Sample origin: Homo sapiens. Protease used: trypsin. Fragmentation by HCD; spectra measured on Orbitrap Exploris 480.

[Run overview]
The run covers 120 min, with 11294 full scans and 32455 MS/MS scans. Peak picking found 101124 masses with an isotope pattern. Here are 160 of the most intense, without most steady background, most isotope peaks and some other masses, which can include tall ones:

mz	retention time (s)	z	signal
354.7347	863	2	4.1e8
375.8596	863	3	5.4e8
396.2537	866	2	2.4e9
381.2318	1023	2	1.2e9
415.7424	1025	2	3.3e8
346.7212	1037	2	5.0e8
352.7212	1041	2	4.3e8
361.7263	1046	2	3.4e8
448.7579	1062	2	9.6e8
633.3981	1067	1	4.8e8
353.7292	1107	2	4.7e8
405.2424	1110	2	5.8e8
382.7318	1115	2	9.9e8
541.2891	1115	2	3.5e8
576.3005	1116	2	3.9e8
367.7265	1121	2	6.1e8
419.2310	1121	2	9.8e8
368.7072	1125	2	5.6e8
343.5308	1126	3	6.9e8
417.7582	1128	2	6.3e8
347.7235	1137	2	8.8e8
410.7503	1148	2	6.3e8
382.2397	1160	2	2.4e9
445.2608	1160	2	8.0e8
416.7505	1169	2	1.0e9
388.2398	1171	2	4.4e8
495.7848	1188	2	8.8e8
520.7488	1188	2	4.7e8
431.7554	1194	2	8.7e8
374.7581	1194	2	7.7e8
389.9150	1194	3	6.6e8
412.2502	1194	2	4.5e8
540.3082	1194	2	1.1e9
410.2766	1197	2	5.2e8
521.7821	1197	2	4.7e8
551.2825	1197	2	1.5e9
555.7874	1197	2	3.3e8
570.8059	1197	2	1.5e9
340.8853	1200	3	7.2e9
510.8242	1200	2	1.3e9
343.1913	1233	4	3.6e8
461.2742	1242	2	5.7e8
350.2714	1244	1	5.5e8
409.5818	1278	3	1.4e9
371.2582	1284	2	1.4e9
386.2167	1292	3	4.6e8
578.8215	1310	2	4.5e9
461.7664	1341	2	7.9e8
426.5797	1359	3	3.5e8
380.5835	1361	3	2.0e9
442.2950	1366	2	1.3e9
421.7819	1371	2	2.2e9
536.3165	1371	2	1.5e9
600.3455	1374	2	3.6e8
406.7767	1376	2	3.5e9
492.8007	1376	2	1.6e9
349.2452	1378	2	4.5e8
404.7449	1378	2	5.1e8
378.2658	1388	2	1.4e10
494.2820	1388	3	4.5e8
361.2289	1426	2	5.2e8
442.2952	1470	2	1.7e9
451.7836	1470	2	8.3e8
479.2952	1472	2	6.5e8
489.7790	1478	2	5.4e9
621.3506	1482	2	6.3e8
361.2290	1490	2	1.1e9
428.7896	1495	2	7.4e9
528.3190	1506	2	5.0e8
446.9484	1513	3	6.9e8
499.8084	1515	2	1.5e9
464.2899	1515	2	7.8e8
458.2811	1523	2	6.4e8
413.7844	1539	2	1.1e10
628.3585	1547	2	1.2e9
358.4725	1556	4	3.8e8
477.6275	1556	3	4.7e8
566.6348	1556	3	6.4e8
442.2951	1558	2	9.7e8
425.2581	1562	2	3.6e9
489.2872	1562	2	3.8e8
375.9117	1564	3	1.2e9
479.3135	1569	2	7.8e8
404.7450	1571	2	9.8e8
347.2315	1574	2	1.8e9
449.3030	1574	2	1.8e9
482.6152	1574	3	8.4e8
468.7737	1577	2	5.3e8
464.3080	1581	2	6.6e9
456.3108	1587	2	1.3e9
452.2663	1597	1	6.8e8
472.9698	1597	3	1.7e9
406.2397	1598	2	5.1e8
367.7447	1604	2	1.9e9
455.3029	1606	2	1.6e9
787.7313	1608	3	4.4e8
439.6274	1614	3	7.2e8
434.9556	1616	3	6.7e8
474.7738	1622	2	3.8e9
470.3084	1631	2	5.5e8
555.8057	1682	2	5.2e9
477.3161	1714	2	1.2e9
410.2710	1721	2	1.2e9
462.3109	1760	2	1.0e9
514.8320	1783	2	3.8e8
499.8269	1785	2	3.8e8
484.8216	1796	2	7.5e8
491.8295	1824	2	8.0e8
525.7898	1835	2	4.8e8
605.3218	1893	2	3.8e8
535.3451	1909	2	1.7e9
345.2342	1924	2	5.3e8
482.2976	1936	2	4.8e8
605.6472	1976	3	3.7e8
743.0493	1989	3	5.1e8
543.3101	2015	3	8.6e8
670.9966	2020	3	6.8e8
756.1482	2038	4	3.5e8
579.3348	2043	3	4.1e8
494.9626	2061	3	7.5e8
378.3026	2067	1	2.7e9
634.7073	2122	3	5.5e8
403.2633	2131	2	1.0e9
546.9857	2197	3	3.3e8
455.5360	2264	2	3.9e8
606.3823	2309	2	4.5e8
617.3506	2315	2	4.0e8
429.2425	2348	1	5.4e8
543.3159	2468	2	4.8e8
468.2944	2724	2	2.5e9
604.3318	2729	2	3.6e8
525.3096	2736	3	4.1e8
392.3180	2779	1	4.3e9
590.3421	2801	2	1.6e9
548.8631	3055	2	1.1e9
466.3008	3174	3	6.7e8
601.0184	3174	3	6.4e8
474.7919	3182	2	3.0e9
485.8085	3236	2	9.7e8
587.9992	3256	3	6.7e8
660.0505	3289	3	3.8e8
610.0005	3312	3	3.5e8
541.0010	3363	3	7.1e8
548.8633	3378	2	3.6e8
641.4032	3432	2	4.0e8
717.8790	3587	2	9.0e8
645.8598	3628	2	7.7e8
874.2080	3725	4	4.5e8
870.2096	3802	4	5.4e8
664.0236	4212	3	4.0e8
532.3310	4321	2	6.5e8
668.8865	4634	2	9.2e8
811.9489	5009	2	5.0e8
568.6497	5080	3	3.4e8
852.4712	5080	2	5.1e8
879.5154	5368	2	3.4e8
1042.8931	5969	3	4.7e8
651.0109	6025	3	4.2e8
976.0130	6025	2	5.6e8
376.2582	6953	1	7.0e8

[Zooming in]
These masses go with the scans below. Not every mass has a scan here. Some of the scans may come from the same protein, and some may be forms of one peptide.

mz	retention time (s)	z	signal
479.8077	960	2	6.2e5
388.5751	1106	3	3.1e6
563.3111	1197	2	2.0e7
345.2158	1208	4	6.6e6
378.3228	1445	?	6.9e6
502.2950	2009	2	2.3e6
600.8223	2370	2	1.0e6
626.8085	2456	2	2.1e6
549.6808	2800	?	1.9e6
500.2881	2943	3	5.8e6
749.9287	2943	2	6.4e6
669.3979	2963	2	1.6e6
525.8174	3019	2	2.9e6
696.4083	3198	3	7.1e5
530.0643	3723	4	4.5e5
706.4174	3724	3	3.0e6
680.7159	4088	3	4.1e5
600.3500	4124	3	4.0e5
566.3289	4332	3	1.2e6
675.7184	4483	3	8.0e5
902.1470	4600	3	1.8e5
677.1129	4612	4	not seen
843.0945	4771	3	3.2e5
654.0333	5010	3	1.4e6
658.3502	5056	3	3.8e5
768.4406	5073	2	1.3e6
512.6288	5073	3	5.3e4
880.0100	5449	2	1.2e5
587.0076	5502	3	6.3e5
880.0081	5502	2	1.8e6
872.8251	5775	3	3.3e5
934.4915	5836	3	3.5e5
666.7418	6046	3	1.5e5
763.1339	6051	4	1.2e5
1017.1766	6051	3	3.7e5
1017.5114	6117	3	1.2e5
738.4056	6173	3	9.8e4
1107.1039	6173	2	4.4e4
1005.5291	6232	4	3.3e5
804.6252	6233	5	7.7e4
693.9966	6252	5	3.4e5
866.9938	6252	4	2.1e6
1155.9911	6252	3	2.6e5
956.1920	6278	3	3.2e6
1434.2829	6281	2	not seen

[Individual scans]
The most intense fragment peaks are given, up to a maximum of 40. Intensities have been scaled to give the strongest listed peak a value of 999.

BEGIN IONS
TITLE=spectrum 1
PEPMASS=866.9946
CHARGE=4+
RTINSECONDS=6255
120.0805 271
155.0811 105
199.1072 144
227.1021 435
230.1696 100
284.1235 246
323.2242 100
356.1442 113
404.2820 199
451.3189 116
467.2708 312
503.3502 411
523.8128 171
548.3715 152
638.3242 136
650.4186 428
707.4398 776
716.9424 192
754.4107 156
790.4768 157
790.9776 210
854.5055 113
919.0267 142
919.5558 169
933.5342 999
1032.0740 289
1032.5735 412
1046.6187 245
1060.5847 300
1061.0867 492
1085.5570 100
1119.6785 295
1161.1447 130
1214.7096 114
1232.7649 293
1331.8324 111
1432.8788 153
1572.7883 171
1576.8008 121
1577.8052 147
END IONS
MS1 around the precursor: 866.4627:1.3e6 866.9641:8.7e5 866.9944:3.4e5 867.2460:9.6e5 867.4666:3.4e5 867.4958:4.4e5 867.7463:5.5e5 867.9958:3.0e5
Labelled peaks: 451.3189 y1, 548.3715 y2, 919.5558 y6, 1119.6785 y8, 1232.7649 y9, 1331.8324 y10, 1432.8788 y11, 716.9424 y11(2+), 790.4768 y12(2+), 854.5055 y13(2+), 919.0267 y14(2+), 1032.0740 y16(2+), 1060.5847 y17(2+), 404.2820 b1, 503.3502 b2, 650.4186 b3, 707.4398 b4, 933.5342 b6, 1046.6187 b7, 1214.7096 b9-18, 155.0811 int GP, 199.1072 int PE-28, 227.1021 int PE, 284.1235 int GPE, 356.1442 int PEE, 120.0805 Imm-F, 790.9776 y12(2+)+i, 1032.5735 y16(2+)+i, 1061.0867 y17(2+)+i
First choice: [+304.2071]-VVFGPELVSLGPEEQFTVLSLSAGRPK[+304.2071]
Assignment confidence: very strong, 99%
Next best: -
Protein: Major vault protein (MVP, Q14764)

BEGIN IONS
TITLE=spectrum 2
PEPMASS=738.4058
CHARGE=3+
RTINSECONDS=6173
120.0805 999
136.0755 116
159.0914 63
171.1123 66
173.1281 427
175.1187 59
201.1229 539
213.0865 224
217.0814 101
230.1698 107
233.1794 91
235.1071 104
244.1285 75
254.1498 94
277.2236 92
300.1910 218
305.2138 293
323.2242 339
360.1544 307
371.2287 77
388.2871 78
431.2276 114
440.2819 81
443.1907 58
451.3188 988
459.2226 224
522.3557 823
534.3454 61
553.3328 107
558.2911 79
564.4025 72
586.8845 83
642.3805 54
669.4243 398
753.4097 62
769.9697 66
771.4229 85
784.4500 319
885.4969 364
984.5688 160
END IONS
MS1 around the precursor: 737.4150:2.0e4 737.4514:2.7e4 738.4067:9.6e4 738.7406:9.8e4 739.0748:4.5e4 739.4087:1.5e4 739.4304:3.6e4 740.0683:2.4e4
Labelled peaks: 451.3188 y1, 522.3557 y2, 669.4243 y3, 784.4500 y4, 885.4969 y5, 984.5688 y6, 201.1229 b2, 300.1910 b3, 371.2287 b4, 642.3805 b7, 771.4229 b8, 553.3328 b6-18, 753.4097 b8-18, 173.1281 a2, 171.1123 int VA, 213.0865 int PD, 217.0814 int TD, 360.1544 int PDF, 459.2226 int PDFV, 558.2911 int PDFVV, 120.0805 Imm-F, 305.2138 cleaved tag
First choice: SLVASLAEPDFVVTDFAK[+304.2071]
Assignment confidence: very strong, 99%
Next best: -
Protein: Ubiquitin-like modifier-activating enzyme 1 (UBA1, P22314)

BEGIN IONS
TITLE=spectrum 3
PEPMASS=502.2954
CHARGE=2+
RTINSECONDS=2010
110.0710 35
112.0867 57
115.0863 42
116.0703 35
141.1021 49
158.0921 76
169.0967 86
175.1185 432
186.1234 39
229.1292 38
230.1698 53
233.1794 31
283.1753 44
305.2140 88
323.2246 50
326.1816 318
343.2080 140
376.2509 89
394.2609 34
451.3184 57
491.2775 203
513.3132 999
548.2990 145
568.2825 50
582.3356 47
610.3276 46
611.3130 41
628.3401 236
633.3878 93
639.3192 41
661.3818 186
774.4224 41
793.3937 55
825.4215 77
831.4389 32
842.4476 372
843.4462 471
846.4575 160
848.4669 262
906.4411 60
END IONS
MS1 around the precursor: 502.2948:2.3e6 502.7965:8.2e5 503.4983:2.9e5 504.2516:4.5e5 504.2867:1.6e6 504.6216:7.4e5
Labelled peaks: none
First choice: unknown

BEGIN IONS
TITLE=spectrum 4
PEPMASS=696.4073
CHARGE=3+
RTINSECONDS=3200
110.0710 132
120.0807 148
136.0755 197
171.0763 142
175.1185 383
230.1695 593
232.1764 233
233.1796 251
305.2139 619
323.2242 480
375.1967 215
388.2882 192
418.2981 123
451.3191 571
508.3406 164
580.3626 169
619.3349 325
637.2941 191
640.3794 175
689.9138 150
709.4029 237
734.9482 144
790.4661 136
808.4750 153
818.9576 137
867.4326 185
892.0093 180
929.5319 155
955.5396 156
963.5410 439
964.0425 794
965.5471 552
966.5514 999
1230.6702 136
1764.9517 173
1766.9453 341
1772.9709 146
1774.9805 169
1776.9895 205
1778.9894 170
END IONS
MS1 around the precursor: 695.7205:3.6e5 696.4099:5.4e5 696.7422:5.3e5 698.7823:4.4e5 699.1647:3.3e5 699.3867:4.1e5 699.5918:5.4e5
Labelled peaks: 451.3191 y1, 580.3626 y2, 709.4029 y3, 808.4750 y4, 734.9482 y7(2+), 619.3349 b4, 640.3794 b7(2+), 689.9138 b8(2+), 818.9576 b10(2+), 790.4661 y4-18, 305.2139 cleaved tag
First choice: [+304.2071]-GAADVEK[+304.2071]VEEK[+304.2071]
Assignment confidence: very strong, 99%
Next best: -
Protein: Chromodomain-helicase-DNA-binding protein 4 (CHD4, Q14839)

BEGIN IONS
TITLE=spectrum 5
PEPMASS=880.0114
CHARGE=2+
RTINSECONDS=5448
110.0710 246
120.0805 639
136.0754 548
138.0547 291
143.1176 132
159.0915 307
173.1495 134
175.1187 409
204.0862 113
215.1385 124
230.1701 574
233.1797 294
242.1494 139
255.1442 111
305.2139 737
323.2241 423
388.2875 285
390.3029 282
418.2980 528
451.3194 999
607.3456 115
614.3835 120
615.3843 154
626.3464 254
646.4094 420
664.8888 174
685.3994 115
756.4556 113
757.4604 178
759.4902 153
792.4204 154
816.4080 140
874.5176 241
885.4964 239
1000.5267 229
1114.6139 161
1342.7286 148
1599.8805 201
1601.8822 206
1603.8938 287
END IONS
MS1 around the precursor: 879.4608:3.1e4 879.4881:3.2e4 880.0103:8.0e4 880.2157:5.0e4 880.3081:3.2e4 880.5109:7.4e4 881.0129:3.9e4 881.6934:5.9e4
Labelled peaks: 451.3194 y1, 614.3835 y2, 756.4556 y4, 885.4964 y5, 1000.5267 y6, 418.2980 b1, 646.4094 b3, 759.4902 b4, 874.5176 b5, 390.3029 a1, 136.0754 Imm-Y, 305.2139 cleaved tag
First choice: [+304.2071]-LLDLDEAAYK[+304.2071]
Assignment confidence: very strong, 99%
Next best: -
Protein: Growth arrest-specific protein 6 (GAS6, Q14393)

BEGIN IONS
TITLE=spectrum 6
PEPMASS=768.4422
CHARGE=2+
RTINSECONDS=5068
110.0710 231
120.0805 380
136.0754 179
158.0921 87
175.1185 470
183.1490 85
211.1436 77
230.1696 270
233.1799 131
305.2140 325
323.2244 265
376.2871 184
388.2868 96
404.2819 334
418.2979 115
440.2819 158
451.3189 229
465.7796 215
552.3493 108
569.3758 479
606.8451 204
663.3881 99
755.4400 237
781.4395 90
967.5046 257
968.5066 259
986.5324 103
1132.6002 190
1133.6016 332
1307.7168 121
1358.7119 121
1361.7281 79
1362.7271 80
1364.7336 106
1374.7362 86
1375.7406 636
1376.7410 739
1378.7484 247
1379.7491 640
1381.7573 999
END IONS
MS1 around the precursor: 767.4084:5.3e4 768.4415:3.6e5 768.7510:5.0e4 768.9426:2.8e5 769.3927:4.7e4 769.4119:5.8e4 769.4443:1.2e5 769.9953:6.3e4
Labelled peaks: 175.1185 y1, 569.3758 y5, 755.4400 y7, 1132.6002 y10, 404.2819 b1, 781.4395 b4, 967.5046 b6, 158.0921 y1-17, 552.3493 y5-17, 968.5066 y9-17, 376.2871 a1, 120.0805 Imm-F, 305.2140 cleaved tag
First choice: [+304.2071]-VFTEGEPLALR
Assignment confidence: strong, 90%
Next best: -
Protein: High affinity immunoglobulin gamma Fc receptor I (FCGR1A, P12314)

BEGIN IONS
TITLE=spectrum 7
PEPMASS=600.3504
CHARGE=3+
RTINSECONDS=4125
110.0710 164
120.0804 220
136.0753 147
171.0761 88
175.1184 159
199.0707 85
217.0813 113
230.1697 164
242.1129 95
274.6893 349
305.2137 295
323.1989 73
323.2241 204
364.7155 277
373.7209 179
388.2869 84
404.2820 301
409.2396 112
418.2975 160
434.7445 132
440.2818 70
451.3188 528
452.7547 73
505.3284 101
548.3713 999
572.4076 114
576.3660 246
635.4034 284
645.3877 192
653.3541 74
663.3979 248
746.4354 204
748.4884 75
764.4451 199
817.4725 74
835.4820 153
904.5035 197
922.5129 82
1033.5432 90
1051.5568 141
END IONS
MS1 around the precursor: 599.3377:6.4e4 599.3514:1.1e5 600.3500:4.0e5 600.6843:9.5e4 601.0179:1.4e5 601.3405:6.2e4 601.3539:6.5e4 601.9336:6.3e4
Labelled peaks: 451.3188 y1, 548.3713 y2, 274.6893 y2(2+), 635.4034 y3, 748.4884 y4, 418.2975 b1, 505.3284 b2, 576.3660 b3, 663.3979 b4, 764.4451 b5, 835.4820 b6, 922.5129 b7, 1051.5568 b8, 645.3877 b4-18, 746.4354 b5-18, 817.4725 b6-18, 904.5035 b7-18, 1033.5432 b8-18, 199.0707 int SE-18, 217.0813 int SE, 305.2137 cleaved tag
First choice: [+304.2071]-LSASTASELSPK[+304.2071]
Assignment confidence: very strong, 99%
Next best: -
Protein: MAP7 domain-containing protein 1 (MAP7D1, Q3KQU3)

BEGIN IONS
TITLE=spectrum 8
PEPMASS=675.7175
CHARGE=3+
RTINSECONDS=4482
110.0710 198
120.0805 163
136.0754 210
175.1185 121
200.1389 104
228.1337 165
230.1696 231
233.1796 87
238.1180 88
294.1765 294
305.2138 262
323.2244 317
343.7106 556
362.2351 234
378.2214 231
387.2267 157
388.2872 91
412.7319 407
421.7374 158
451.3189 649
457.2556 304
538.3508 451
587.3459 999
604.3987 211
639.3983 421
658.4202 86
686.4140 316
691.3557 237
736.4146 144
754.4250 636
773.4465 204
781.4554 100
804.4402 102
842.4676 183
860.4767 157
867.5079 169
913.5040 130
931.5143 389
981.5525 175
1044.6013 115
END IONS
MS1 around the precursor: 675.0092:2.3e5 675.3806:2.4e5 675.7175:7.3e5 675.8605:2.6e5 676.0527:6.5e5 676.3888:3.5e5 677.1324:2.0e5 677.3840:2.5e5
Labelled peaks: 451.3189 y1, 538.3508 y2, 639.3983 y3, 754.4250 y4, 867.5079 y5, 981.5525 y6, 362.2351 b1, 587.3459 b3, 686.4140 b4, 773.4465 b5, 860.4767 b6, 931.5143 b7, 1044.6013 b8, 736.4146 y4-18, 842.4676 b6-18, 913.5040 b7-18, 658.4202 a4, 200.1389 int QV-28, 228.1337 int QV, 305.2138 cleaved tag
First choice: [+304.2071]-GPQVSSALNLDTSK[+304.2071]
Assignment confidence: very strong, 99%
Next best: -
Protein: Neuroblast differentiation-associated protein AHNAK (AHNAK, Q09666)

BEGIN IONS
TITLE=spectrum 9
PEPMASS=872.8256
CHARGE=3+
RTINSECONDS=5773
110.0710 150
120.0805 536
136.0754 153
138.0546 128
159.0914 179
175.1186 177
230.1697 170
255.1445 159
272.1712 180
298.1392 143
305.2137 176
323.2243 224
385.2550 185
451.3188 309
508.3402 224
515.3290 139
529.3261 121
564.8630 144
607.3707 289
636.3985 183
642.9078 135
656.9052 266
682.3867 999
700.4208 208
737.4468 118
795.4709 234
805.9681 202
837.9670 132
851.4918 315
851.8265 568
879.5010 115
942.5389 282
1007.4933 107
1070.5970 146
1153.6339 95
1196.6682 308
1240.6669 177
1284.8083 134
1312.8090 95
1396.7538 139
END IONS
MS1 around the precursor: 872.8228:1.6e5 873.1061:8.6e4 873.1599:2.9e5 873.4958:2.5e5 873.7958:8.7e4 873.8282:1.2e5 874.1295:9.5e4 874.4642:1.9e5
Labelled peaks: 175.1186 y1, 272.1712 y2, 385.2550 y3, 682.3867 y6, 795.4709 y7, 942.5389 y8, 1070.5970 y9, 529.3261 b6(2+), 607.3707 b8(2+), 1312.8090 b9, 656.9052 b9(2+), 700.4208 b10(2+), 837.9670 b12(2+), 255.1445 y2-17, 1153.6339 y10-64, 1240.6669 y11-64, 1396.7538 y13-64, 1284.8083 a9, 851.4918 p-64(3+), 298.1392 int PAE, 120.0805 Imm-F, 159.0914 Imm-W, 305.2137 cleaved tag, 851.8265 p-64(3+)+i
First choice: [+304.2071]-TRPVLWVGVSM[+15.9949]QFIPAEIPR
Assignment confidence: very strong, 99%
Next best: -
Protein: Integrin alpha-X (ITGAX, P20702)

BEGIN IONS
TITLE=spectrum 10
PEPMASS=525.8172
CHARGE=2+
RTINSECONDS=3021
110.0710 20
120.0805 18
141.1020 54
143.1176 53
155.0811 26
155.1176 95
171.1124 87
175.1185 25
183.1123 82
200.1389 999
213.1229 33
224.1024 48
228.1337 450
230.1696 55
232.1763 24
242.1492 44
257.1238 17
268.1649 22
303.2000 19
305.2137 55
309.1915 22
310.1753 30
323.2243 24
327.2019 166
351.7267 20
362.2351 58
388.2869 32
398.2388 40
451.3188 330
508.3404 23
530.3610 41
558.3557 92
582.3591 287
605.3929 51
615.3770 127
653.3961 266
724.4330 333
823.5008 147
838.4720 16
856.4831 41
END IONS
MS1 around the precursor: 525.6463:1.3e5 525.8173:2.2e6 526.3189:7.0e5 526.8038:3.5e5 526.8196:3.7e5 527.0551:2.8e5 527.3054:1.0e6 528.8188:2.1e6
Labelled peaks: 451.3188 y1, 582.3591 y2, 653.3961 y3, 724.4330 y4, 823.5008 y5, 228.1337 b2, 327.2019 b3, 398.2388 b4, 309.1915 b3-18, 310.1753 b3-17, 200.1389 a2, 143.1176 int VA-28, 171.1124 int VA, 242.1492 int VAA, 305.2137 cleaved tag
First choice: NIVAAMK[+304.2071]
Assignment confidence: very strong, 98%
Next best: -
Protein: Flavin reductase (NADPH) (BLVRB, P30043)

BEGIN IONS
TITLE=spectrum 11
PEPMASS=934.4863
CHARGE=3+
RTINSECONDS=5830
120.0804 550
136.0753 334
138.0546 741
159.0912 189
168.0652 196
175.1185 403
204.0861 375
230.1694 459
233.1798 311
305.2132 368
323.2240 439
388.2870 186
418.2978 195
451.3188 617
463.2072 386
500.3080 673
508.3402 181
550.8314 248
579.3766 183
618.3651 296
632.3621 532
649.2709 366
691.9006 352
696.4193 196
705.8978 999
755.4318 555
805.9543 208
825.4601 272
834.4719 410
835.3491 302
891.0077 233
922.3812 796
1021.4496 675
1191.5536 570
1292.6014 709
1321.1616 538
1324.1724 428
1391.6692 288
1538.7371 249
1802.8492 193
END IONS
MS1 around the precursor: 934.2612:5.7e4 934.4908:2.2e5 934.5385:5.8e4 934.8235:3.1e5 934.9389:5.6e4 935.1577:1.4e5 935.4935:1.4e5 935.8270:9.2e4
Labelled peaks: 175.1185 y1, 463.2072 y4, 649.2709 y6, 835.3491 y7, 922.3812 y8, 1021.4496 y9, 1191.5536 y11, 1292.6014 y12, 1391.6692 y13, 1538.7371 y14, 1802.8492 y16, 500.3080 b3(2+), 550.8314 b4(2+), 632.3621 b5(2+), 705.8978 b6(2+), 755.4318 b7(2+), 805.9543 b8(2+), 834.4719 b9(2+), 891.0077 b10(2+), 825.4601 b9-18(2+), 120.0804 Imm-F, 136.0753 Imm-Y, 159.0912 Imm-W, 305.2132 cleaved tag
First choice: [+304.2071]-FK[+304.2071]DTYFVTGIVSWGEGC[+57.0215]AR
Assignment confidence: very strong, 99%
Next best: -
Protein: Coagulation factor X (F10, P00742)

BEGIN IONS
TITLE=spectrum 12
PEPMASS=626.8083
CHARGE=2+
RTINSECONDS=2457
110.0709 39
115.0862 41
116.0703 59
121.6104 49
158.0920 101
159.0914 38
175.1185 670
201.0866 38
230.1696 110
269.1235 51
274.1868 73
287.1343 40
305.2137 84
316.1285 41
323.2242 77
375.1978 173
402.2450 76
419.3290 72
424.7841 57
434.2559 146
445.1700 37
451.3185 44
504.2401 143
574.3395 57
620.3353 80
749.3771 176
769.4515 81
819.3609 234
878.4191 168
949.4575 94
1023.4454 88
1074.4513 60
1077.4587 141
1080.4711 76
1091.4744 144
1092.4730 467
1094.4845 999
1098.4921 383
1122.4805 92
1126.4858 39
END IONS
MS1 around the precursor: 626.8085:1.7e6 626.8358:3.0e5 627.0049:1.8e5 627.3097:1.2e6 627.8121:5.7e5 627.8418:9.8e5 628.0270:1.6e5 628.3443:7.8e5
Labelled peaks: 175.1185 y1, 375.1978 y3, 504.2401 y4, 819.3609 y6, 434.2559 b1, 620.3353 b2, 749.3771 b3, 878.4191 b4, 949.4575 b5, 158.0920 y1-17, 287.1343 y2-17, 445.1700 int WEE, 159.0914 Imm-W, 305.2137 cleaved tag
First choice: [+304.2071]-EWEEAER
Assignment confidence: very strong, 99%
Next best: -
Protein: Amyloid-beta precursor protein (APP, P05067)

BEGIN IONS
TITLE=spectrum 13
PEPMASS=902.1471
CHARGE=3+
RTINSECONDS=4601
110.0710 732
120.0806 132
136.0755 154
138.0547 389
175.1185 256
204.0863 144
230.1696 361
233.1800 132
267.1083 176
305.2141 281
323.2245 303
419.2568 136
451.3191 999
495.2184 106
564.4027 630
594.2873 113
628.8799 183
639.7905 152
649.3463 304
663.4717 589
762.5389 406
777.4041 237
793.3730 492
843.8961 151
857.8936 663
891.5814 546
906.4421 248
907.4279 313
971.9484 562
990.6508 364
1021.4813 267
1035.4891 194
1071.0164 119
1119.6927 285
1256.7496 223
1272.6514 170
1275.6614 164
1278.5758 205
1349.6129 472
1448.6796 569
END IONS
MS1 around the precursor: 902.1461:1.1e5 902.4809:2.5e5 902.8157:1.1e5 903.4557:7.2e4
Labelled peaks: 451.3191 y1, 564.4027 y2, 663.4717 y3, 762.5389 y4, 891.5814 y5, 990.6508 y6, 1119.6927 y7, 1256.7496 y8, 628.8799 y8(2+), 419.2568 b1, 649.3463 b3, 777.4041 b4, 906.4421 b5, 1035.4891 b6, 1278.5758 b9, 1349.6129 b10, 1448.6796 b11, 793.3730 b12(2+), 857.8936 b13(2+), 907.4279 b14(2+), 971.9484 b15(2+), 1021.4813 b16(2+), 1071.0164 b17(2+), 267.1083 int HE, 495.2184 int HEVE, 110.0710 Imm-H, 305.2141 cleaved tag
First choice: [+304.2071]-NTEQEEGGEAVHEVEVVIK[+304.2071]
Assignment confidence: very strong, 99%
Next best: -
Protein: Coagulation factor X (F10, P00742)

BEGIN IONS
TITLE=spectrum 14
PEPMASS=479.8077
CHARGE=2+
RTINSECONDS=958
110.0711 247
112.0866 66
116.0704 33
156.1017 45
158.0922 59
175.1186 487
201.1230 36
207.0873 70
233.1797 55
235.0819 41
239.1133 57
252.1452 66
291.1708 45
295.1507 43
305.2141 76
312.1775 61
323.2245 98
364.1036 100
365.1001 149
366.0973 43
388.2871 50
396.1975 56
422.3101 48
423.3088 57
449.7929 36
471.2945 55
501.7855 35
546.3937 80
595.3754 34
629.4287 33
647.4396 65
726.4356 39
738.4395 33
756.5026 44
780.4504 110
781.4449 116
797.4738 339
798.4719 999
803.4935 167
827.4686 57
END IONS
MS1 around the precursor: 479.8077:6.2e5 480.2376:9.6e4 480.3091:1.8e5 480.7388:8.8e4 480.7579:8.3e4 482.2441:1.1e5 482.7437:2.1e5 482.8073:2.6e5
Labelled peaks: none
First choice: none found

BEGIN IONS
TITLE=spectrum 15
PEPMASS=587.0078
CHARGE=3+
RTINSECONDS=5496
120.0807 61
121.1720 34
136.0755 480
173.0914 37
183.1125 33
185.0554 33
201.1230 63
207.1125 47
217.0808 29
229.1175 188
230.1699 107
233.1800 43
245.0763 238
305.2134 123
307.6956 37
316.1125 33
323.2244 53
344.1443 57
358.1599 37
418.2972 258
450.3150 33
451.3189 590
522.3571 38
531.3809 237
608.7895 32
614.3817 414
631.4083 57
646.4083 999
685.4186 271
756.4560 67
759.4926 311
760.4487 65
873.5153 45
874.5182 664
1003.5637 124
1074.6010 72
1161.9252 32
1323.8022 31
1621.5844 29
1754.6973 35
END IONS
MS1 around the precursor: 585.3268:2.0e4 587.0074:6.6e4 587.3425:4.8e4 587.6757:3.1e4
Same neutral mass as scan 5, at another charge. Shared peaks include scan 5's b1, b3, b4, b5, y1, y2 and y4.
Labelled peaks: 451.3189 y1, 614.3817 y2, 307.6956 y2(2+), 685.4186 y3, 756.4560 y4, 418.2972 b1, 531.3809 b2, 646.4083 b3, 759.4926 b4, 874.5182 b5, 1003.5637 b6, 1074.6010 b7, 201.1230 int LD-28, 217.0808 int DE-28, 229.1175 int LD, 245.0763 int DE, 316.1125 int DEA, 344.1443 int DLD, 358.1599 int LDE, 136.0755 Imm-Y, 305.2134 cleaved tag
First choice: [+304.2071]-LLDLDEAAYK[+304.2071]
Assignment confidence: very strong, 99%
Next best: -
Protein: Growth arrest-specific protein 6 (GAS6, Q14393)

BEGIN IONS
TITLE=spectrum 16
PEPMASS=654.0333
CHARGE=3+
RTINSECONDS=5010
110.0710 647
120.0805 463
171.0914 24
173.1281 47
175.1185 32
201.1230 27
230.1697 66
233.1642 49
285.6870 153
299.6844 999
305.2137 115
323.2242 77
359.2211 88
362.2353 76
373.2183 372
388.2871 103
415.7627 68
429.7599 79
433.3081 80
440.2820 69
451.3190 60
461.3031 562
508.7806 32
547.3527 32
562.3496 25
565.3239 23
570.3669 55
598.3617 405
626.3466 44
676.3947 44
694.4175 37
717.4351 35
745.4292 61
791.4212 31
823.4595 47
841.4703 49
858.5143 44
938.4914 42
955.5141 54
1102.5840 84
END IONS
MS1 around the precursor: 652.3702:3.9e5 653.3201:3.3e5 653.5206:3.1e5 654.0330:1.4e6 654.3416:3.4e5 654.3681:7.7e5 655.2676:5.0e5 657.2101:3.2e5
Labelled peaks: 841.4703 y4, 955.5141 y5, 1102.5840 y6, 362.2353 b1, 461.3031 b2, 598.3617 b3, 299.6844 b3(2+), 745.4292 b4, 373.2183 b4(2+), 858.5143 b5, 429.7599 b5(2+), 823.4595 y4-18, 938.4914 y5-17, 791.4212 y10-17(2+), 433.3081 a2, 570.3669 a3, 717.4351 a4, 547.3527 int NK[+304.2071], 562.3496 int K[+304.2071]E, 676.3947 int NK[+304.2071]E, 694.4175 int FNK[+304.2071], 110.0710 Imm-H, 120.0805 Imm-F, 305.2137 cleaved tag
First choice: [+304.2071]-GVHFIFNK[+304.2071]ENF
Assignment confidence: very strong, 98%
Next best: -
Protein: NADPH oxidase 2 (CYBB, P04839)

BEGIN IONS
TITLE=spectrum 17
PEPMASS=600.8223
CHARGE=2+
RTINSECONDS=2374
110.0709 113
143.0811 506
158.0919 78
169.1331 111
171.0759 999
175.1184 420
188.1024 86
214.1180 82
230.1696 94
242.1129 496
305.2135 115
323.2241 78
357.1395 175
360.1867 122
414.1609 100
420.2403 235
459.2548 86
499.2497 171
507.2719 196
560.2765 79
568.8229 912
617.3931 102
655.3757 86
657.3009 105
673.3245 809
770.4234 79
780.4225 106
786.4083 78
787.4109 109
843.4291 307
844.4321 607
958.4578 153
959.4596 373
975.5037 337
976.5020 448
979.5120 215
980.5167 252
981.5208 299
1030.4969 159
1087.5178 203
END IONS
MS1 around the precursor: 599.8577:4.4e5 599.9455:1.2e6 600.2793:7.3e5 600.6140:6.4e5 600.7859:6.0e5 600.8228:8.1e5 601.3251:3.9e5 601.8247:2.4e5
Labelled peaks: none
First choice: no confident match

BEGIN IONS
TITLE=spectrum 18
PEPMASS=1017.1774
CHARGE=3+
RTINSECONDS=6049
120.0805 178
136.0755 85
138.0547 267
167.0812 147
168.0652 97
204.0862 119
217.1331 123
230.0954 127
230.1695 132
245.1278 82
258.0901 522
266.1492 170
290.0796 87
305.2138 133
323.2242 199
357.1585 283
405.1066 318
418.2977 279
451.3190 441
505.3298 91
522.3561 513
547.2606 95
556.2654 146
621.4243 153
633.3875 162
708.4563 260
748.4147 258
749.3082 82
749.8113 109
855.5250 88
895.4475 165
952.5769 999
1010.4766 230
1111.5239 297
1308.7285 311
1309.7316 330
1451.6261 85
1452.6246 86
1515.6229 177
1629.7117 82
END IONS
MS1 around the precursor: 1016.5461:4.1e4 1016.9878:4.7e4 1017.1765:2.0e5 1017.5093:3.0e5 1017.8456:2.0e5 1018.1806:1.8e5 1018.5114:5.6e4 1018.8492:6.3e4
Labelled peaks: 451.3190 y1, 522.3561 y2, 621.4243 y3, 708.4563 y4, 855.5250 y5, 952.5769 y6, 1308.7285 y9, 418.2977 b1, 505.3298 b2, 633.3875 b3, 748.4147 b4, 895.4475 b5, 1010.4766 b6, 1111.5239 b7, 1515.6229 b10, 1451.6261 b10-64, 217.1331 int PF-28, 230.0954 int PC[+57.0215]-28, 245.1278 int PF, 258.0901 int PC[+57.0215], 290.0796 int C[+57.0215]E, 357.1585 int PC[+57.0215]V, 405.1066 int C[+57.0215]ED, 120.0805 Imm-F, 305.2138 cleaved tag, 1309.7316 y9+i, 1452.6246 b10-64+i
First choice: [+304.2071]-LSQDM[+15.9949]DTC[+57.0215]EDILPC[+57.0215]VPFSVAK[+304.2071]
Assignment confidence: very strong, 99%
Next best: -
Protein: Growth arrest-specific protein 6 (GAS6, Q14393)

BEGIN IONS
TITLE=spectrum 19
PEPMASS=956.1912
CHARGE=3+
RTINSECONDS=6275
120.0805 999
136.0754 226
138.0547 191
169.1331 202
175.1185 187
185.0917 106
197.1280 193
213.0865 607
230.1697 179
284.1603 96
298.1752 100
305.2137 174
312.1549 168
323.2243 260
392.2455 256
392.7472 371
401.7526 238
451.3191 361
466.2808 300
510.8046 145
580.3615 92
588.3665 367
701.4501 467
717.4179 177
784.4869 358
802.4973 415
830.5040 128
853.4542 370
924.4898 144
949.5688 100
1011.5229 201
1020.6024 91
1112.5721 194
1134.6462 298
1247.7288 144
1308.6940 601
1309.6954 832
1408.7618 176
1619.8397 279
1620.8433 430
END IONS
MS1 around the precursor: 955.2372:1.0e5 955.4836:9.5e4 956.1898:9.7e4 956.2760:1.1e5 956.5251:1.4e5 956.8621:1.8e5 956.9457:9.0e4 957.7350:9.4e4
Labelled peaks: 175.1185 y1, 853.4542 y7, 924.4898 y8, 1011.5229 y9, 1112.5721 y10, 1308.6940 y12, 1619.8397 y15, 392.2455 b1, 588.3665 b3, 701.4501 b4, 802.4973 b5, 949.5688 b6, 1020.6024 b7, 1134.6462 b9, 1247.7288 b10, 784.4869 b5-18, 169.1331 int PV-28, 185.0917 int PD-28, 197.1280 int PV, 213.0865 int PD, 298.1752 int PVT, 312.1549 int PDV, 120.0805 Imm-F, 136.0754 Imm-Y, 305.2137 cleaved tag, 1309.6954 y12+i, 1620.8433 y15+i
First choice: [+304.2071]-SPVLTFAGGLPDVPVTSAPVTAFYR
Assignment confidence: very strong, 99%
Next best: -
Protein: Growth arrest-specific protein 6 (GAS6, Q14393)

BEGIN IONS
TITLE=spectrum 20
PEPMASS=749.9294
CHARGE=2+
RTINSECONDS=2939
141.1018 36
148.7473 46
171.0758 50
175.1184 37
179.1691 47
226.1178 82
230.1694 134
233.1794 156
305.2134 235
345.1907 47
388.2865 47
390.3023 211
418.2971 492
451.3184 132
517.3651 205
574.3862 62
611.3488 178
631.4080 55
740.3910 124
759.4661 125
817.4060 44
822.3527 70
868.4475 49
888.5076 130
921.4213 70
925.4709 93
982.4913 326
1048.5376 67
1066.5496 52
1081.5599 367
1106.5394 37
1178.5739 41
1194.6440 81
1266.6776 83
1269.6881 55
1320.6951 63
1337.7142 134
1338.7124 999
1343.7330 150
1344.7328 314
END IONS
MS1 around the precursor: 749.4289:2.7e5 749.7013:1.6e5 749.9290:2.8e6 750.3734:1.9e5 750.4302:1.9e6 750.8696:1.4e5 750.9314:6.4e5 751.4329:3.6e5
Labelled peaks: 451.3184 y1, 611.3488 y2, 740.3910 y3, 868.4475 y4, 925.4709 y5, 982.4913 y6, 1081.5599 y7, 418.2971 b1, 517.3651 b2, 574.3862 b3, 631.4080 b4, 759.4661 b5, 888.5076 b6, 1048.5376 b7, 390.3023 a1, 305.2134 cleaved tag
First choice: [+304.2071]-IVGGQEC[+57.0215]K[+304.2071]
Assignment confidence: very strong, 99%
Next best: -
Protein: Coagulation factor X (F10, P00742)

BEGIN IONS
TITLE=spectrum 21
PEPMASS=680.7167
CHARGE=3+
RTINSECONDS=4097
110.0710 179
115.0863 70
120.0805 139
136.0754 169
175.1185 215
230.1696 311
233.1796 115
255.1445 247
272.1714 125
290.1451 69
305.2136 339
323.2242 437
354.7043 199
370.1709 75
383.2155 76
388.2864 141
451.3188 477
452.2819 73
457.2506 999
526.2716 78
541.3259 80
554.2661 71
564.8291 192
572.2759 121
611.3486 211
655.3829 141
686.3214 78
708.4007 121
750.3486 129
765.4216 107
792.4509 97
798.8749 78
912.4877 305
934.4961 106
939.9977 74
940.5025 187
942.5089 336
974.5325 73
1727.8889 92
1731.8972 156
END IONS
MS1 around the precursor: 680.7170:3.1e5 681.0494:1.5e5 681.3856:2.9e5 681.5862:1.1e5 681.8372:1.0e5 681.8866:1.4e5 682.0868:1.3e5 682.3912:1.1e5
Labelled peaks: 175.1185 y1, 272.1714 y2, 457.2506 y4, 572.2759 y5, 686.3214 y6, 912.4877 y8, 452.2819 b1, 564.8291 b4(2+), 792.4509 b8(2+), 255.1445 y2-17, 120.0805 Imm-F, 305.2136 cleaved tag
First choice: [+304.2071]-FK[+304.2071]EDLLNN[+0.9840]GQPR
Assignment confidence: very strong, 99%
Next best: -
Protein: Palladin (PALLD, Q8WX93)

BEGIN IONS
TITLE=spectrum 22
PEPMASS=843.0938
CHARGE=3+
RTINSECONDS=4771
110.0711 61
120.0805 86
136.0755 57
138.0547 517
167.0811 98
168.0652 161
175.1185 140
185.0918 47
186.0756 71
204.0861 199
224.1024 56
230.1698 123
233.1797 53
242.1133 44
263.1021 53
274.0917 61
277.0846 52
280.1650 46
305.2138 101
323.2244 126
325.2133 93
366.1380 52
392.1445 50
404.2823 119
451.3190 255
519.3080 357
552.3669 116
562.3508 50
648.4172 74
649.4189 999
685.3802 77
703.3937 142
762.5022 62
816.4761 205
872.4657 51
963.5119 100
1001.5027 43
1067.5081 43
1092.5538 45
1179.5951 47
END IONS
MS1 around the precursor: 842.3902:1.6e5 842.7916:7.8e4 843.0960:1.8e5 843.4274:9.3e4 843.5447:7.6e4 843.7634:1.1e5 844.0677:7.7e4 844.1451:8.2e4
Labelled peaks: 451.3190 y1, 552.3669 y2, 649.4189 y3, 325.2133 y3(2+), 762.5022 y4, 404.2823 b1, 519.3080 b2, 703.3937 b4, 816.4761 b5, 963.5119 b6, 1092.5538 b7, 685.3802 b4-18, 167.0811 int PS-18, 185.0918 int PS, 224.1024 int GPS-18, 242.1133 int GPS, 277.0846 int M[+15.9949]E, 305.2138 cleaved tag
First choice: [+304.2071]-VDPSLM[+15.9949]EDSDDGPSLPTK[+304.2071]
Assignment confidence: very strong, 99%
Next best: -
Protein: Protein RER1 (RER1, O15258)

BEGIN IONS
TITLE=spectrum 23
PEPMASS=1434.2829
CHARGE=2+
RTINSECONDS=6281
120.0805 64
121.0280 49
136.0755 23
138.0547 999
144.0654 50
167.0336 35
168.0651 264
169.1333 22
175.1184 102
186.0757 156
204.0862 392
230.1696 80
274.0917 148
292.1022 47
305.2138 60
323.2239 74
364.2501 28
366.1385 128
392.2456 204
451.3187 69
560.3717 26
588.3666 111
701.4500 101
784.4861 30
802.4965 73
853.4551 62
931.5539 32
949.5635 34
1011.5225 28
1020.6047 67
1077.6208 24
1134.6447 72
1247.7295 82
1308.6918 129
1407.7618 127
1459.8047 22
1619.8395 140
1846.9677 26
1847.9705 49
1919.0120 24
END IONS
Labelled peaks: 175.1184 y1, 853.4551 y7, 1011.5225 y9, 1308.6918 y12, 1407.7618 y13, 1619.8395 y15, 1846.9677 y18, 392.2456 b1, 588.3666 b3, 701.4500 b4, 802.4965 b5, 949.5635 b6, 1020.6047 b7, 1077.6208 b8, 1134.6447 b9, 1247.7295 b10, 1459.8047 b12, 784.4861 b5-18, 931.5539 b6-18, 364.2501 a1, 560.3717 a3, 120.0805 Imm-F, 136.0755 Imm-Y, 305.2138 cleaved tag, 1847.9705 y18+i
First choice: [+304.2071]-SPVLTFAGGLPDVPVTSAPVTAFYR as its M+1 isotope
Assignment confidence: very strong, 99%
Next best: -
Protein: Growth arrest-specific protein 6 (GAS6, Q14393)

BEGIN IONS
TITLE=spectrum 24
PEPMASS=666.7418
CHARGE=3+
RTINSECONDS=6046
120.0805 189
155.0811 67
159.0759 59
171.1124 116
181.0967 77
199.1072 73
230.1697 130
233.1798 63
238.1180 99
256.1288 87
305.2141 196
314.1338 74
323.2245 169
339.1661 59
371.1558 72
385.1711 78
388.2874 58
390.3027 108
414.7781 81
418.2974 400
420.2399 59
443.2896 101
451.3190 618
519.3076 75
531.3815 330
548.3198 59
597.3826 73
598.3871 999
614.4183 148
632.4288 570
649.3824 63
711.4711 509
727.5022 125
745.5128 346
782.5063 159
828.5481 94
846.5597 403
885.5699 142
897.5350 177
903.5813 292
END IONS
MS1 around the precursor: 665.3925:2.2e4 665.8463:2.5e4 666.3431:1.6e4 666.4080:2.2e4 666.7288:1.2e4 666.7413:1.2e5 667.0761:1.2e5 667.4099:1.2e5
Labelled peaks: 451.3190 y1, 598.3871 y2, 711.4711 y3, 782.5063 y4, 897.5350 y5, 548.3198 y7(2+), 418.2974 b1, 531.3815 b2, 632.4288 b3, 745.5128 b4, 846.5597 b5, 903.5813 b6, 614.4183 b3-18, 727.5022 b4-18, 828.5481 b5-18, 885.5699 b6-18, 390.3027 a1, 155.0811 int GP, 159.0759 int TG, 171.1124 int PT-28, 181.0967 int PT-18, 199.1072 int PT, 238.1180 int TGP-18, 256.1288 int TGP, 314.1338 int PTN[+0.9840], 371.1558 int GPTN[+0.9840], 385.1711 int PTN[+0.9840]A, 120.0805 Imm-F, 305.2141 cleaved tag
First choice: [+304.2071]-IITLTGPTN[+0.9840]AIFK[+304.2071]
Assignment confidence: very strong, 99%
Next best: -
Protein: Poly(rC)-binding protein 1 (PCBP1, Q15365)

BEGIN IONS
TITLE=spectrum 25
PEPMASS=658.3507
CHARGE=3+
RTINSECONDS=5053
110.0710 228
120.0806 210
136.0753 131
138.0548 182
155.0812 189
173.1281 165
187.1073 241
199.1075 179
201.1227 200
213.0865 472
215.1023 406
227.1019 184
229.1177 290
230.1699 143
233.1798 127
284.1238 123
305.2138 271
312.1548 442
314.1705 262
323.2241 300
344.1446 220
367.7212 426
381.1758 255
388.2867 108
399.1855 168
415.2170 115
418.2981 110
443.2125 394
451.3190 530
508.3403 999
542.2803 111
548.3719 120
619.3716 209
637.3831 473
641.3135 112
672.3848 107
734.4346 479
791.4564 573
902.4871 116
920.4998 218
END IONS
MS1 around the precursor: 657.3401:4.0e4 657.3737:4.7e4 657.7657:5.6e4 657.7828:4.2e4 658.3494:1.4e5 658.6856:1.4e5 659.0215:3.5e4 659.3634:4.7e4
Labelled peaks: 451.3190 y1, 508.3403 y2, 637.3831 y3, 734.4346 y4, 367.7212 y4(2+), 791.4564 y5, 920.4998 y6, 215.1023 b2, 314.1705 b3, 443.2125 b4, 542.2803 b5, 619.3716 y3-18, 902.4871 y6-18, 187.1073 a2, 415.2170 a4, 155.0812 int GP, 173.1281 int SL-28, 199.1075 int PE-28, 201.1227 int SL, 213.0865 int PD, 227.1019 int PE, 229.1177 int VE, 284.1238 int EGP, 312.1548 int VPD, 344.1446 int DVE, 399.1855 int PDVS, 641.3135 int PDVSLE, 305.2138 cleaved tag
First choice: VDVEVPDVSLEGPEGK[+304.2071]
Assignment confidence: very strong, 99%
Next best: -
Protein: Neuroblast differentiation-associated protein AHNAK (AHNAK, Q09666)

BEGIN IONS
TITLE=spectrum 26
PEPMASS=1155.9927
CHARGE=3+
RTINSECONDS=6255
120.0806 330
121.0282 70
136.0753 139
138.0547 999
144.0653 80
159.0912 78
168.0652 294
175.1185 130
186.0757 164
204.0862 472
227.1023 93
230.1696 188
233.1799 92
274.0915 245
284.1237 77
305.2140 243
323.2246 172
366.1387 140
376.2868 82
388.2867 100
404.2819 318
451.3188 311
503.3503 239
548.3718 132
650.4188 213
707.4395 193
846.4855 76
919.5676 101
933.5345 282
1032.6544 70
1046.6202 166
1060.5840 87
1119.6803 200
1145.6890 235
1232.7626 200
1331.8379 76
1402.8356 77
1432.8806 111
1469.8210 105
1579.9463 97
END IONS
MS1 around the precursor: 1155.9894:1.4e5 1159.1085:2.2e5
Labelled peaks: 451.3188 y1, 548.3718 y2, 919.5676 y6, 1032.6544 y7, 1119.6803 y8, 1232.7626 y9, 1331.8379 y10, 1432.8806 y11, 1579.9463 y12, 1060.5840 y17(2+), 404.2819 b1, 503.3503 b2, 650.4188 b3, 707.4395 b4, 933.5345 b6, 1046.6202 b7, 1145.6890 b8, 1402.8356 b11, 376.2868 a1, 227.1023 int PE, 284.1237 int GPE, 120.0806 Imm-F, 305.2140 cleaved tag
First choice: [+304.2071]-VVFGPELVSLGPEEQFTVLSLSAGRPK[+304.2071] as its M+1 isotope
Assignment confidence: very strong, 99%
Next best: -
Protein: Major vault protein (MVP, Q14764)

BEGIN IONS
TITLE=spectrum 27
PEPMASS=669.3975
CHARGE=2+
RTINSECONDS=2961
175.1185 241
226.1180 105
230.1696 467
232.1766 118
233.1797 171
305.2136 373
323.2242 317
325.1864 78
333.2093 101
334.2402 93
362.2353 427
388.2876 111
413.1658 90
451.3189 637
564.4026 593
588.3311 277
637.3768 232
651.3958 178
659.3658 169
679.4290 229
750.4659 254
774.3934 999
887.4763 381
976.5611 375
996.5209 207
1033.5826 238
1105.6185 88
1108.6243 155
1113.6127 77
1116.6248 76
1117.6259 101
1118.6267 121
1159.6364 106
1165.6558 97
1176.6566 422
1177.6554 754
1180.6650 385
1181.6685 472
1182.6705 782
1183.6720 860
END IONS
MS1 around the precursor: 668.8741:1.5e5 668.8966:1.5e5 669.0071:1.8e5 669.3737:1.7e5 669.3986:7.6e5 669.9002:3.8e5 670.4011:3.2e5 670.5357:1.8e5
Labelled peaks: 451.3189 y1, 564.4026 y2, 679.4290 y3, 750.4659 y4, 976.5611 y6, 362.2353 b1, 588.3311 b3, 659.3658 b4, 774.3934 b5, 887.4763 b6, 334.2402 a1, 413.1658 int PEAD, 305.2136 cleaved tag
First choice: [+304.2071]-GPEADIK[+304.2071]
Assignment confidence: very strong, 99%
Next best: -
Protein: Neuroblast differentiation-associated protein AHNAK (AHNAK, Q09666)

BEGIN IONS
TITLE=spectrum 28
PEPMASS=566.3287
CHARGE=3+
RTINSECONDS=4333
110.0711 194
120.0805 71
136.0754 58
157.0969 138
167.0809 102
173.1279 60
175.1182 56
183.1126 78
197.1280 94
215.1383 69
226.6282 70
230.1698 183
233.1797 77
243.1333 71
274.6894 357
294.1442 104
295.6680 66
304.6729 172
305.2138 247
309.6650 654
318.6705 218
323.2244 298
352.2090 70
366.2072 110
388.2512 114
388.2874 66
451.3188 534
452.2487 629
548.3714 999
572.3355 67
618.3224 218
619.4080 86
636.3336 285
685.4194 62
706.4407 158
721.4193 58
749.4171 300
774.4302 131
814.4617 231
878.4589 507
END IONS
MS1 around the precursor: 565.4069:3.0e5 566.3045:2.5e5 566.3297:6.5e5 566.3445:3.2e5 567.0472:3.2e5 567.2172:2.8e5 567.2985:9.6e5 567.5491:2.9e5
Labelled peaks: 451.3188 y1, 548.3714 y2, 274.6894 y2(2+), 619.4080 y3, 706.4407 y4, 452.2487 b1, 636.3336 b3, 749.4171 b4, 878.4589 b5, 572.3355 b3-64, 618.3224 b3-18, 685.4194 b4-64, 814.4617 b5-64, 721.4193 a4, 215.1383 int LE-28, 243.1333 int LE, 305.2138 cleaved tag
First choice: [+304.2071]-M[+15.9949]PSLEISAPK[+304.2071]
Assignment confidence: very strong, 99%
Next best: -
Protein: Neuroblast differentiation-associated protein AHNAK (AHNAK, Q09666)

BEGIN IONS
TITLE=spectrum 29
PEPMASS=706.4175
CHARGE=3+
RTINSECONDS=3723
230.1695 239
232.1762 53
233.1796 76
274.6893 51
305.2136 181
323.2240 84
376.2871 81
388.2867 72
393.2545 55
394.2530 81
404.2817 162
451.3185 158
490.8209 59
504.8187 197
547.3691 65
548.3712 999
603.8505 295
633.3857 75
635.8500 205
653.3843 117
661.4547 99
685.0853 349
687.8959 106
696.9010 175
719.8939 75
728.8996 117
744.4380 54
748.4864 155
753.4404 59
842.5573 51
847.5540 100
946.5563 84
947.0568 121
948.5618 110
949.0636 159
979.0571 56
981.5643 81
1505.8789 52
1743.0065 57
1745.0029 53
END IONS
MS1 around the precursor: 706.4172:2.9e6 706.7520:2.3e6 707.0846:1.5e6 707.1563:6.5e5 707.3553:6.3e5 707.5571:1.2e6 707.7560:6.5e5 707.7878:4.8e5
Labelled peaks: 451.3185 y1, 548.3712 y2, 274.6893 y2(2+), 661.4547 y3, 748.4864 y4, 847.5540 y5, 404.2817 b1, 504.8187 b4(2+), 635.8500 b6(2+), 728.8996 b8(2+), 719.8939 b8-18(2+), 1505.8789 b9-64, 376.2871 a1, 685.0853 p-64(3+), 305.2136 cleaved tag
First choice: [+304.2071]-VK[+304.2071]GDM[+15.9949]DVSLPK[+304.2071]
Assignment confidence: very strong, 99%
Next best: -
Protein: Neuroblast differentiation-associated protein AHNAK (AHNAK, Q09666)

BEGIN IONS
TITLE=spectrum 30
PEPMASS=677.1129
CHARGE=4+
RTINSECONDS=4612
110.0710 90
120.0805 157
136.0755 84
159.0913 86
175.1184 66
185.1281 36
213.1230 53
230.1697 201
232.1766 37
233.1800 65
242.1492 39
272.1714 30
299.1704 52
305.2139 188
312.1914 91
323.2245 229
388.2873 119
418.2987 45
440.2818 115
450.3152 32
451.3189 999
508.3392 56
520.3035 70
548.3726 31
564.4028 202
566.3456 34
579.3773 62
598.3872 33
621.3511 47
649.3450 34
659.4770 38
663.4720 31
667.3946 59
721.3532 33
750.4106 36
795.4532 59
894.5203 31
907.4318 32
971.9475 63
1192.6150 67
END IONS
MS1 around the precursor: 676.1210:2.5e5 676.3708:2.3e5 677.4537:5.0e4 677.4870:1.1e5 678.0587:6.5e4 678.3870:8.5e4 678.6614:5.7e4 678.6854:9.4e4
Labelled peaks: 451.3189 y1, 564.4028 y2, 663.4720 y3, 520.3035 b2, 649.3450 b3, 907.4318 b14(2+), 971.9475 b15(2+), 621.3511 a3, 110.0710 Imm-H, 305.2139 cleaved tag
First choice: [+304.2071]-NTEQEEGGEAVHEVEVVIK[+304.2071] as its M+1 isotope
Assignment confidence: strong, 90%
Next best: -
Protein: Coagulation factor X (F10, P00742)

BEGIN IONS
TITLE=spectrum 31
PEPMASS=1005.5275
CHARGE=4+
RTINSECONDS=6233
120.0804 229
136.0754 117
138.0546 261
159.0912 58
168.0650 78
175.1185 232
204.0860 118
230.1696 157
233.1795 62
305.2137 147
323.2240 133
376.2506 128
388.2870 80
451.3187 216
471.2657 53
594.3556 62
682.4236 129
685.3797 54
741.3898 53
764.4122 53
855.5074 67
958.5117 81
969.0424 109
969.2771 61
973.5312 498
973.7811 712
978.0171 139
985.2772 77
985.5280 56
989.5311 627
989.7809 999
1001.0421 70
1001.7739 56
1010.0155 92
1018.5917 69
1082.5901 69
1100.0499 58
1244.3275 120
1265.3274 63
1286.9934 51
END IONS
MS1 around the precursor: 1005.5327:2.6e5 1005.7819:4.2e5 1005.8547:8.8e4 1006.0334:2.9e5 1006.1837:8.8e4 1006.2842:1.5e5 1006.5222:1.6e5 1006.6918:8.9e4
Labelled peaks: 175.1185 y1, 682.4236 y6, 685.3797 y13(2+), 1010.0155 y19(2+), 376.2506 b1, 594.3556 b3, 741.3898 b4, 1082.5901 b7, 1001.0421 b12(2+), 978.0171 y19-64(2+), 1018.5917 b7-64, 989.5311 p-64(4+), 120.0804 Imm-F, 305.2137 cleaved tag, 989.7809 p-64(4+)+i
First choice: [+304.2071]-AFAM[+15.9949]IIDK[+304.2071]LEEDINSSM[+15.9949]TNSTAASRPPVTLR
Assignment confidence: strong, 90%
Next best: -
Protein: Poly(rC)-binding protein 1 (PCBP1, Q15365)

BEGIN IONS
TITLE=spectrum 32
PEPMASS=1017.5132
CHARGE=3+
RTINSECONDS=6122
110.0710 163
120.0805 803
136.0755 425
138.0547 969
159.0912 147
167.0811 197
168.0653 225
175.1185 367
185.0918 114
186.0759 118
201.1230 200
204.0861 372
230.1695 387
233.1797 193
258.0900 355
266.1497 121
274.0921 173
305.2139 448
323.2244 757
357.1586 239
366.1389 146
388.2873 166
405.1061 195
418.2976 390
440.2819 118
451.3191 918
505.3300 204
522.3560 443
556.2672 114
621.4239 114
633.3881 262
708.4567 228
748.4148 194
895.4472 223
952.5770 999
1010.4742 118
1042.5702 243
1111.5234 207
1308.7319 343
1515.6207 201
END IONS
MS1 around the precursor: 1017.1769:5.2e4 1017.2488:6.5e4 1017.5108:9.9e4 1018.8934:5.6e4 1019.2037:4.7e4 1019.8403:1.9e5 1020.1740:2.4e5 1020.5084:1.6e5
Labelled peaks: 451.3191 y1, 522.3560 y2, 621.4239 y3, 708.4567 y4, 952.5770 y6, 1308.7319 y9, 418.2976 b1, 505.3300 b2, 633.3881 b3, 748.4148 b4, 895.4472 b5, 1010.4742 b6, 1111.5234 b7, 1515.6207 b10, 258.0900 int PC[+57.0215], 357.1586 int PC[+57.0215]V, 405.1061 int C[+57.0215]ED, 120.0805 Imm-F, 305.2139 cleaved tag
First choice: [+304.2071]-LSQDM[+15.9949]DTC[+57.0215]EDILPC[+57.0215]VPFSVAK[+304.2071] as its M+1 isotope
Assignment confidence: very strong, 99%
Next best: -
Protein: Growth arrest-specific protein 6 (GAS6, Q14393)

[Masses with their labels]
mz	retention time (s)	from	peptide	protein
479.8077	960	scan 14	no label	-
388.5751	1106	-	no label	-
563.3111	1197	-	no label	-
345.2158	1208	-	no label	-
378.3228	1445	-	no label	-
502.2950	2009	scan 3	no label	-
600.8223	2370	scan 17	no label	-
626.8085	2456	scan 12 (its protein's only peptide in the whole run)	[+304.2071]-EWEEAER	APP (rests on one peptide)
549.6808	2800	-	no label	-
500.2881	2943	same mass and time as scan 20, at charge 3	[+304.2071]-IVGGQEC[+57.0215]K[+304.2071]	F10
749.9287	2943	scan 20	[+304.2071]-IVGGQEC[+57.0215]K[+304.2071]	F10
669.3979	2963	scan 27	[+304.2071]-GPEADIK[+304.2071]	AHNAK
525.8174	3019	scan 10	NIVAAMK[+304.2071]	BLVRB
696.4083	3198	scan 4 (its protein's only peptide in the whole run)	[+304.2071]-GAADVEK[+304.2071]VEEK[+304.2071]	CHD4 (rests on one peptide)
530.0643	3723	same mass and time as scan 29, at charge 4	[+304.2071]-VK[+304.2071]GDM[+15.9949]DVSLPK[+304.2071]	AHNAK
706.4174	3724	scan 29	[+304.2071]-VK[+304.2071]GDM[+15.9949]DVSLPK[+304.2071]	AHNAK
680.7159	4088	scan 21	[+304.2071]-FK[+304.2071]EDLLNN[+0.9840]GQPR	PALLD
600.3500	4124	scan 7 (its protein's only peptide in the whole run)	[+304.2071]-LSASTASELSPK[+304.2071]	MAP7D1 (rests on one peptide)
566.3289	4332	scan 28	[+304.2071]-M[+15.9949]PSLEISAPK[+304.2071]	AHNAK
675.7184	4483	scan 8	[+304.2071]-GPQVSSALNLDTSK[+304.2071]	AHNAK
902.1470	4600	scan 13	[+304.2071]-NTEQEEGGEAVHEVEVVIK[+304.2071]	F10
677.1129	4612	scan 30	[+304.2071]-NTEQEEGGEAVHEVEVVIK[+304.2071] as its M+1 isotope	F10
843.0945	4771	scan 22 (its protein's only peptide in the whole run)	[+304.2071]-VDPSLM[+15.9949]EDSDDGPSLPTK[+304.2071]	RER1 (rests on one peptide)
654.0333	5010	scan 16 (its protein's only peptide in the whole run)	[+304.2071]-GVHFIFNK[+304.2071]ENF	CYBB (rests on one peptide)
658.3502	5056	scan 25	VDVEVPDVSLEGPEGK[+304.2071]	AHNAK
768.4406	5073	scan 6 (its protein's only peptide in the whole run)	[+304.2071]-VFTEGEPLALR	FCGR1A (rests on one peptide)
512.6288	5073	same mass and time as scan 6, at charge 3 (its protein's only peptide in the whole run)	[+304.2071]-VFTEGEPLALR	FCGR1A (rests on one peptide)
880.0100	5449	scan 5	[+304.2071]-LLDLDEAAYK[+304.2071]	GAS6
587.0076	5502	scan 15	[+304.2071]-LLDLDEAAYK[+304.2071]	GAS6
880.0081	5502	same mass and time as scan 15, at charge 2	[+304.2071]-LLDLDEAAYK[+304.2071]	GAS6
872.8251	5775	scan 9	[+304.2071]-TRPVLWVGVSM[+15.9949]QFIPAEIPR	ITGAX
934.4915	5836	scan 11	[+304.2071]-FK[+304.2071]DTYFVTGIVSWGEGC[+57.0215]AR	F10
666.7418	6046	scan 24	[+304.2071]-IITLTGPTN[+0.9840]AIFK[+304.2071]	PCBP1
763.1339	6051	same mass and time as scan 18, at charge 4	[+304.2071]-LSQDM[+15.9949]DTC[+57.0215]EDILPC[+57.0215]VPFSVAK[+304.2071]	GAS6
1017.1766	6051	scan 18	[+304.2071]-LSQDM[+15.9949]DTC[+57.0215]EDILPC[+57.0215]VPFSVAK[+304.2071]	GAS6
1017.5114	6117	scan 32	[+304.2071]-LSQDM[+15.9949]DTC[+57.0215]EDILPC[+57.0215]VPFSVAK[+304.2071] as its M+1 isotope	GAS6
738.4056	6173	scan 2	SLVASLAEPDFVVTDFAK[+304.2071]	UBA1
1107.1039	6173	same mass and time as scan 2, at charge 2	SLVASLAEPDFVVTDFAK[+304.2071]	UBA1
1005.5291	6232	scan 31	[+304.2071]-AFAM[+15.9949]IIDK[+304.2071]LEEDINSSM[+15.9949]TNSTAASRPPVTLR	PCBP1
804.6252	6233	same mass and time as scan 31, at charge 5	[+304.2071]-AFAM[+15.9949]IIDK[+304.2071]LEEDINSSM[+15.9949]TNSTAASRPPVTLR	PCBP1
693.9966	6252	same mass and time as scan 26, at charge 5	[+304.2071]-VVFGPELVSLGPEEQFTVLSLSAGRPK[+304.2071] as its M+1 isotope	MVP
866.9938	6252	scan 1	[+304.2071]-VVFGPELVSLGPEEQFTVLSLSAGRPK[+304.2071]	MVP
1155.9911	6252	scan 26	[+304.2071]-VVFGPELVSLGPEEQFTVLSLSAGRPK[+304.2071] as its M+1 isotope	MVP
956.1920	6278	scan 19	[+304.2071]-SPVLTFAGGLPDVPVTSAPVTAFYR	GAS6
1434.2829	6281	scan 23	[+304.2071]-SPVLTFAGGLPDVPVTSAPVTAFYR as its M+1 isotope	GAS6

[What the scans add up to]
- Scans 5, 15, 18, 19, 23 and 32: 3 peptides of Growth arrest-specific protein 6 (GAS6, Q14393). These scans cover residues 270-290, 617-641 and 652-661 of its 678 residues.
- Scans 8, 25, 27, 28 and 29: 5 peptides of Neuroblast differentiation-associated protein AHNAK (AHNAK, Q09666). These scans cover residues 1290-1305, 3105-3115, 4752-4758, 4906-4915 and 5599-5612 of its 5890 residues.
- Scans 11, 13, 20 and 30: 3 peptides of Coagulation factor X (F10, P00742). These scans cover residues 235-242, 292-310 and 427-445 of its 488 residues.
- Scans 24 and 31: 2 peptides of Poly(rC)-binding protein 1 (PCBP1, Q15365). These scans cover residues 58-101 of its 356 residues.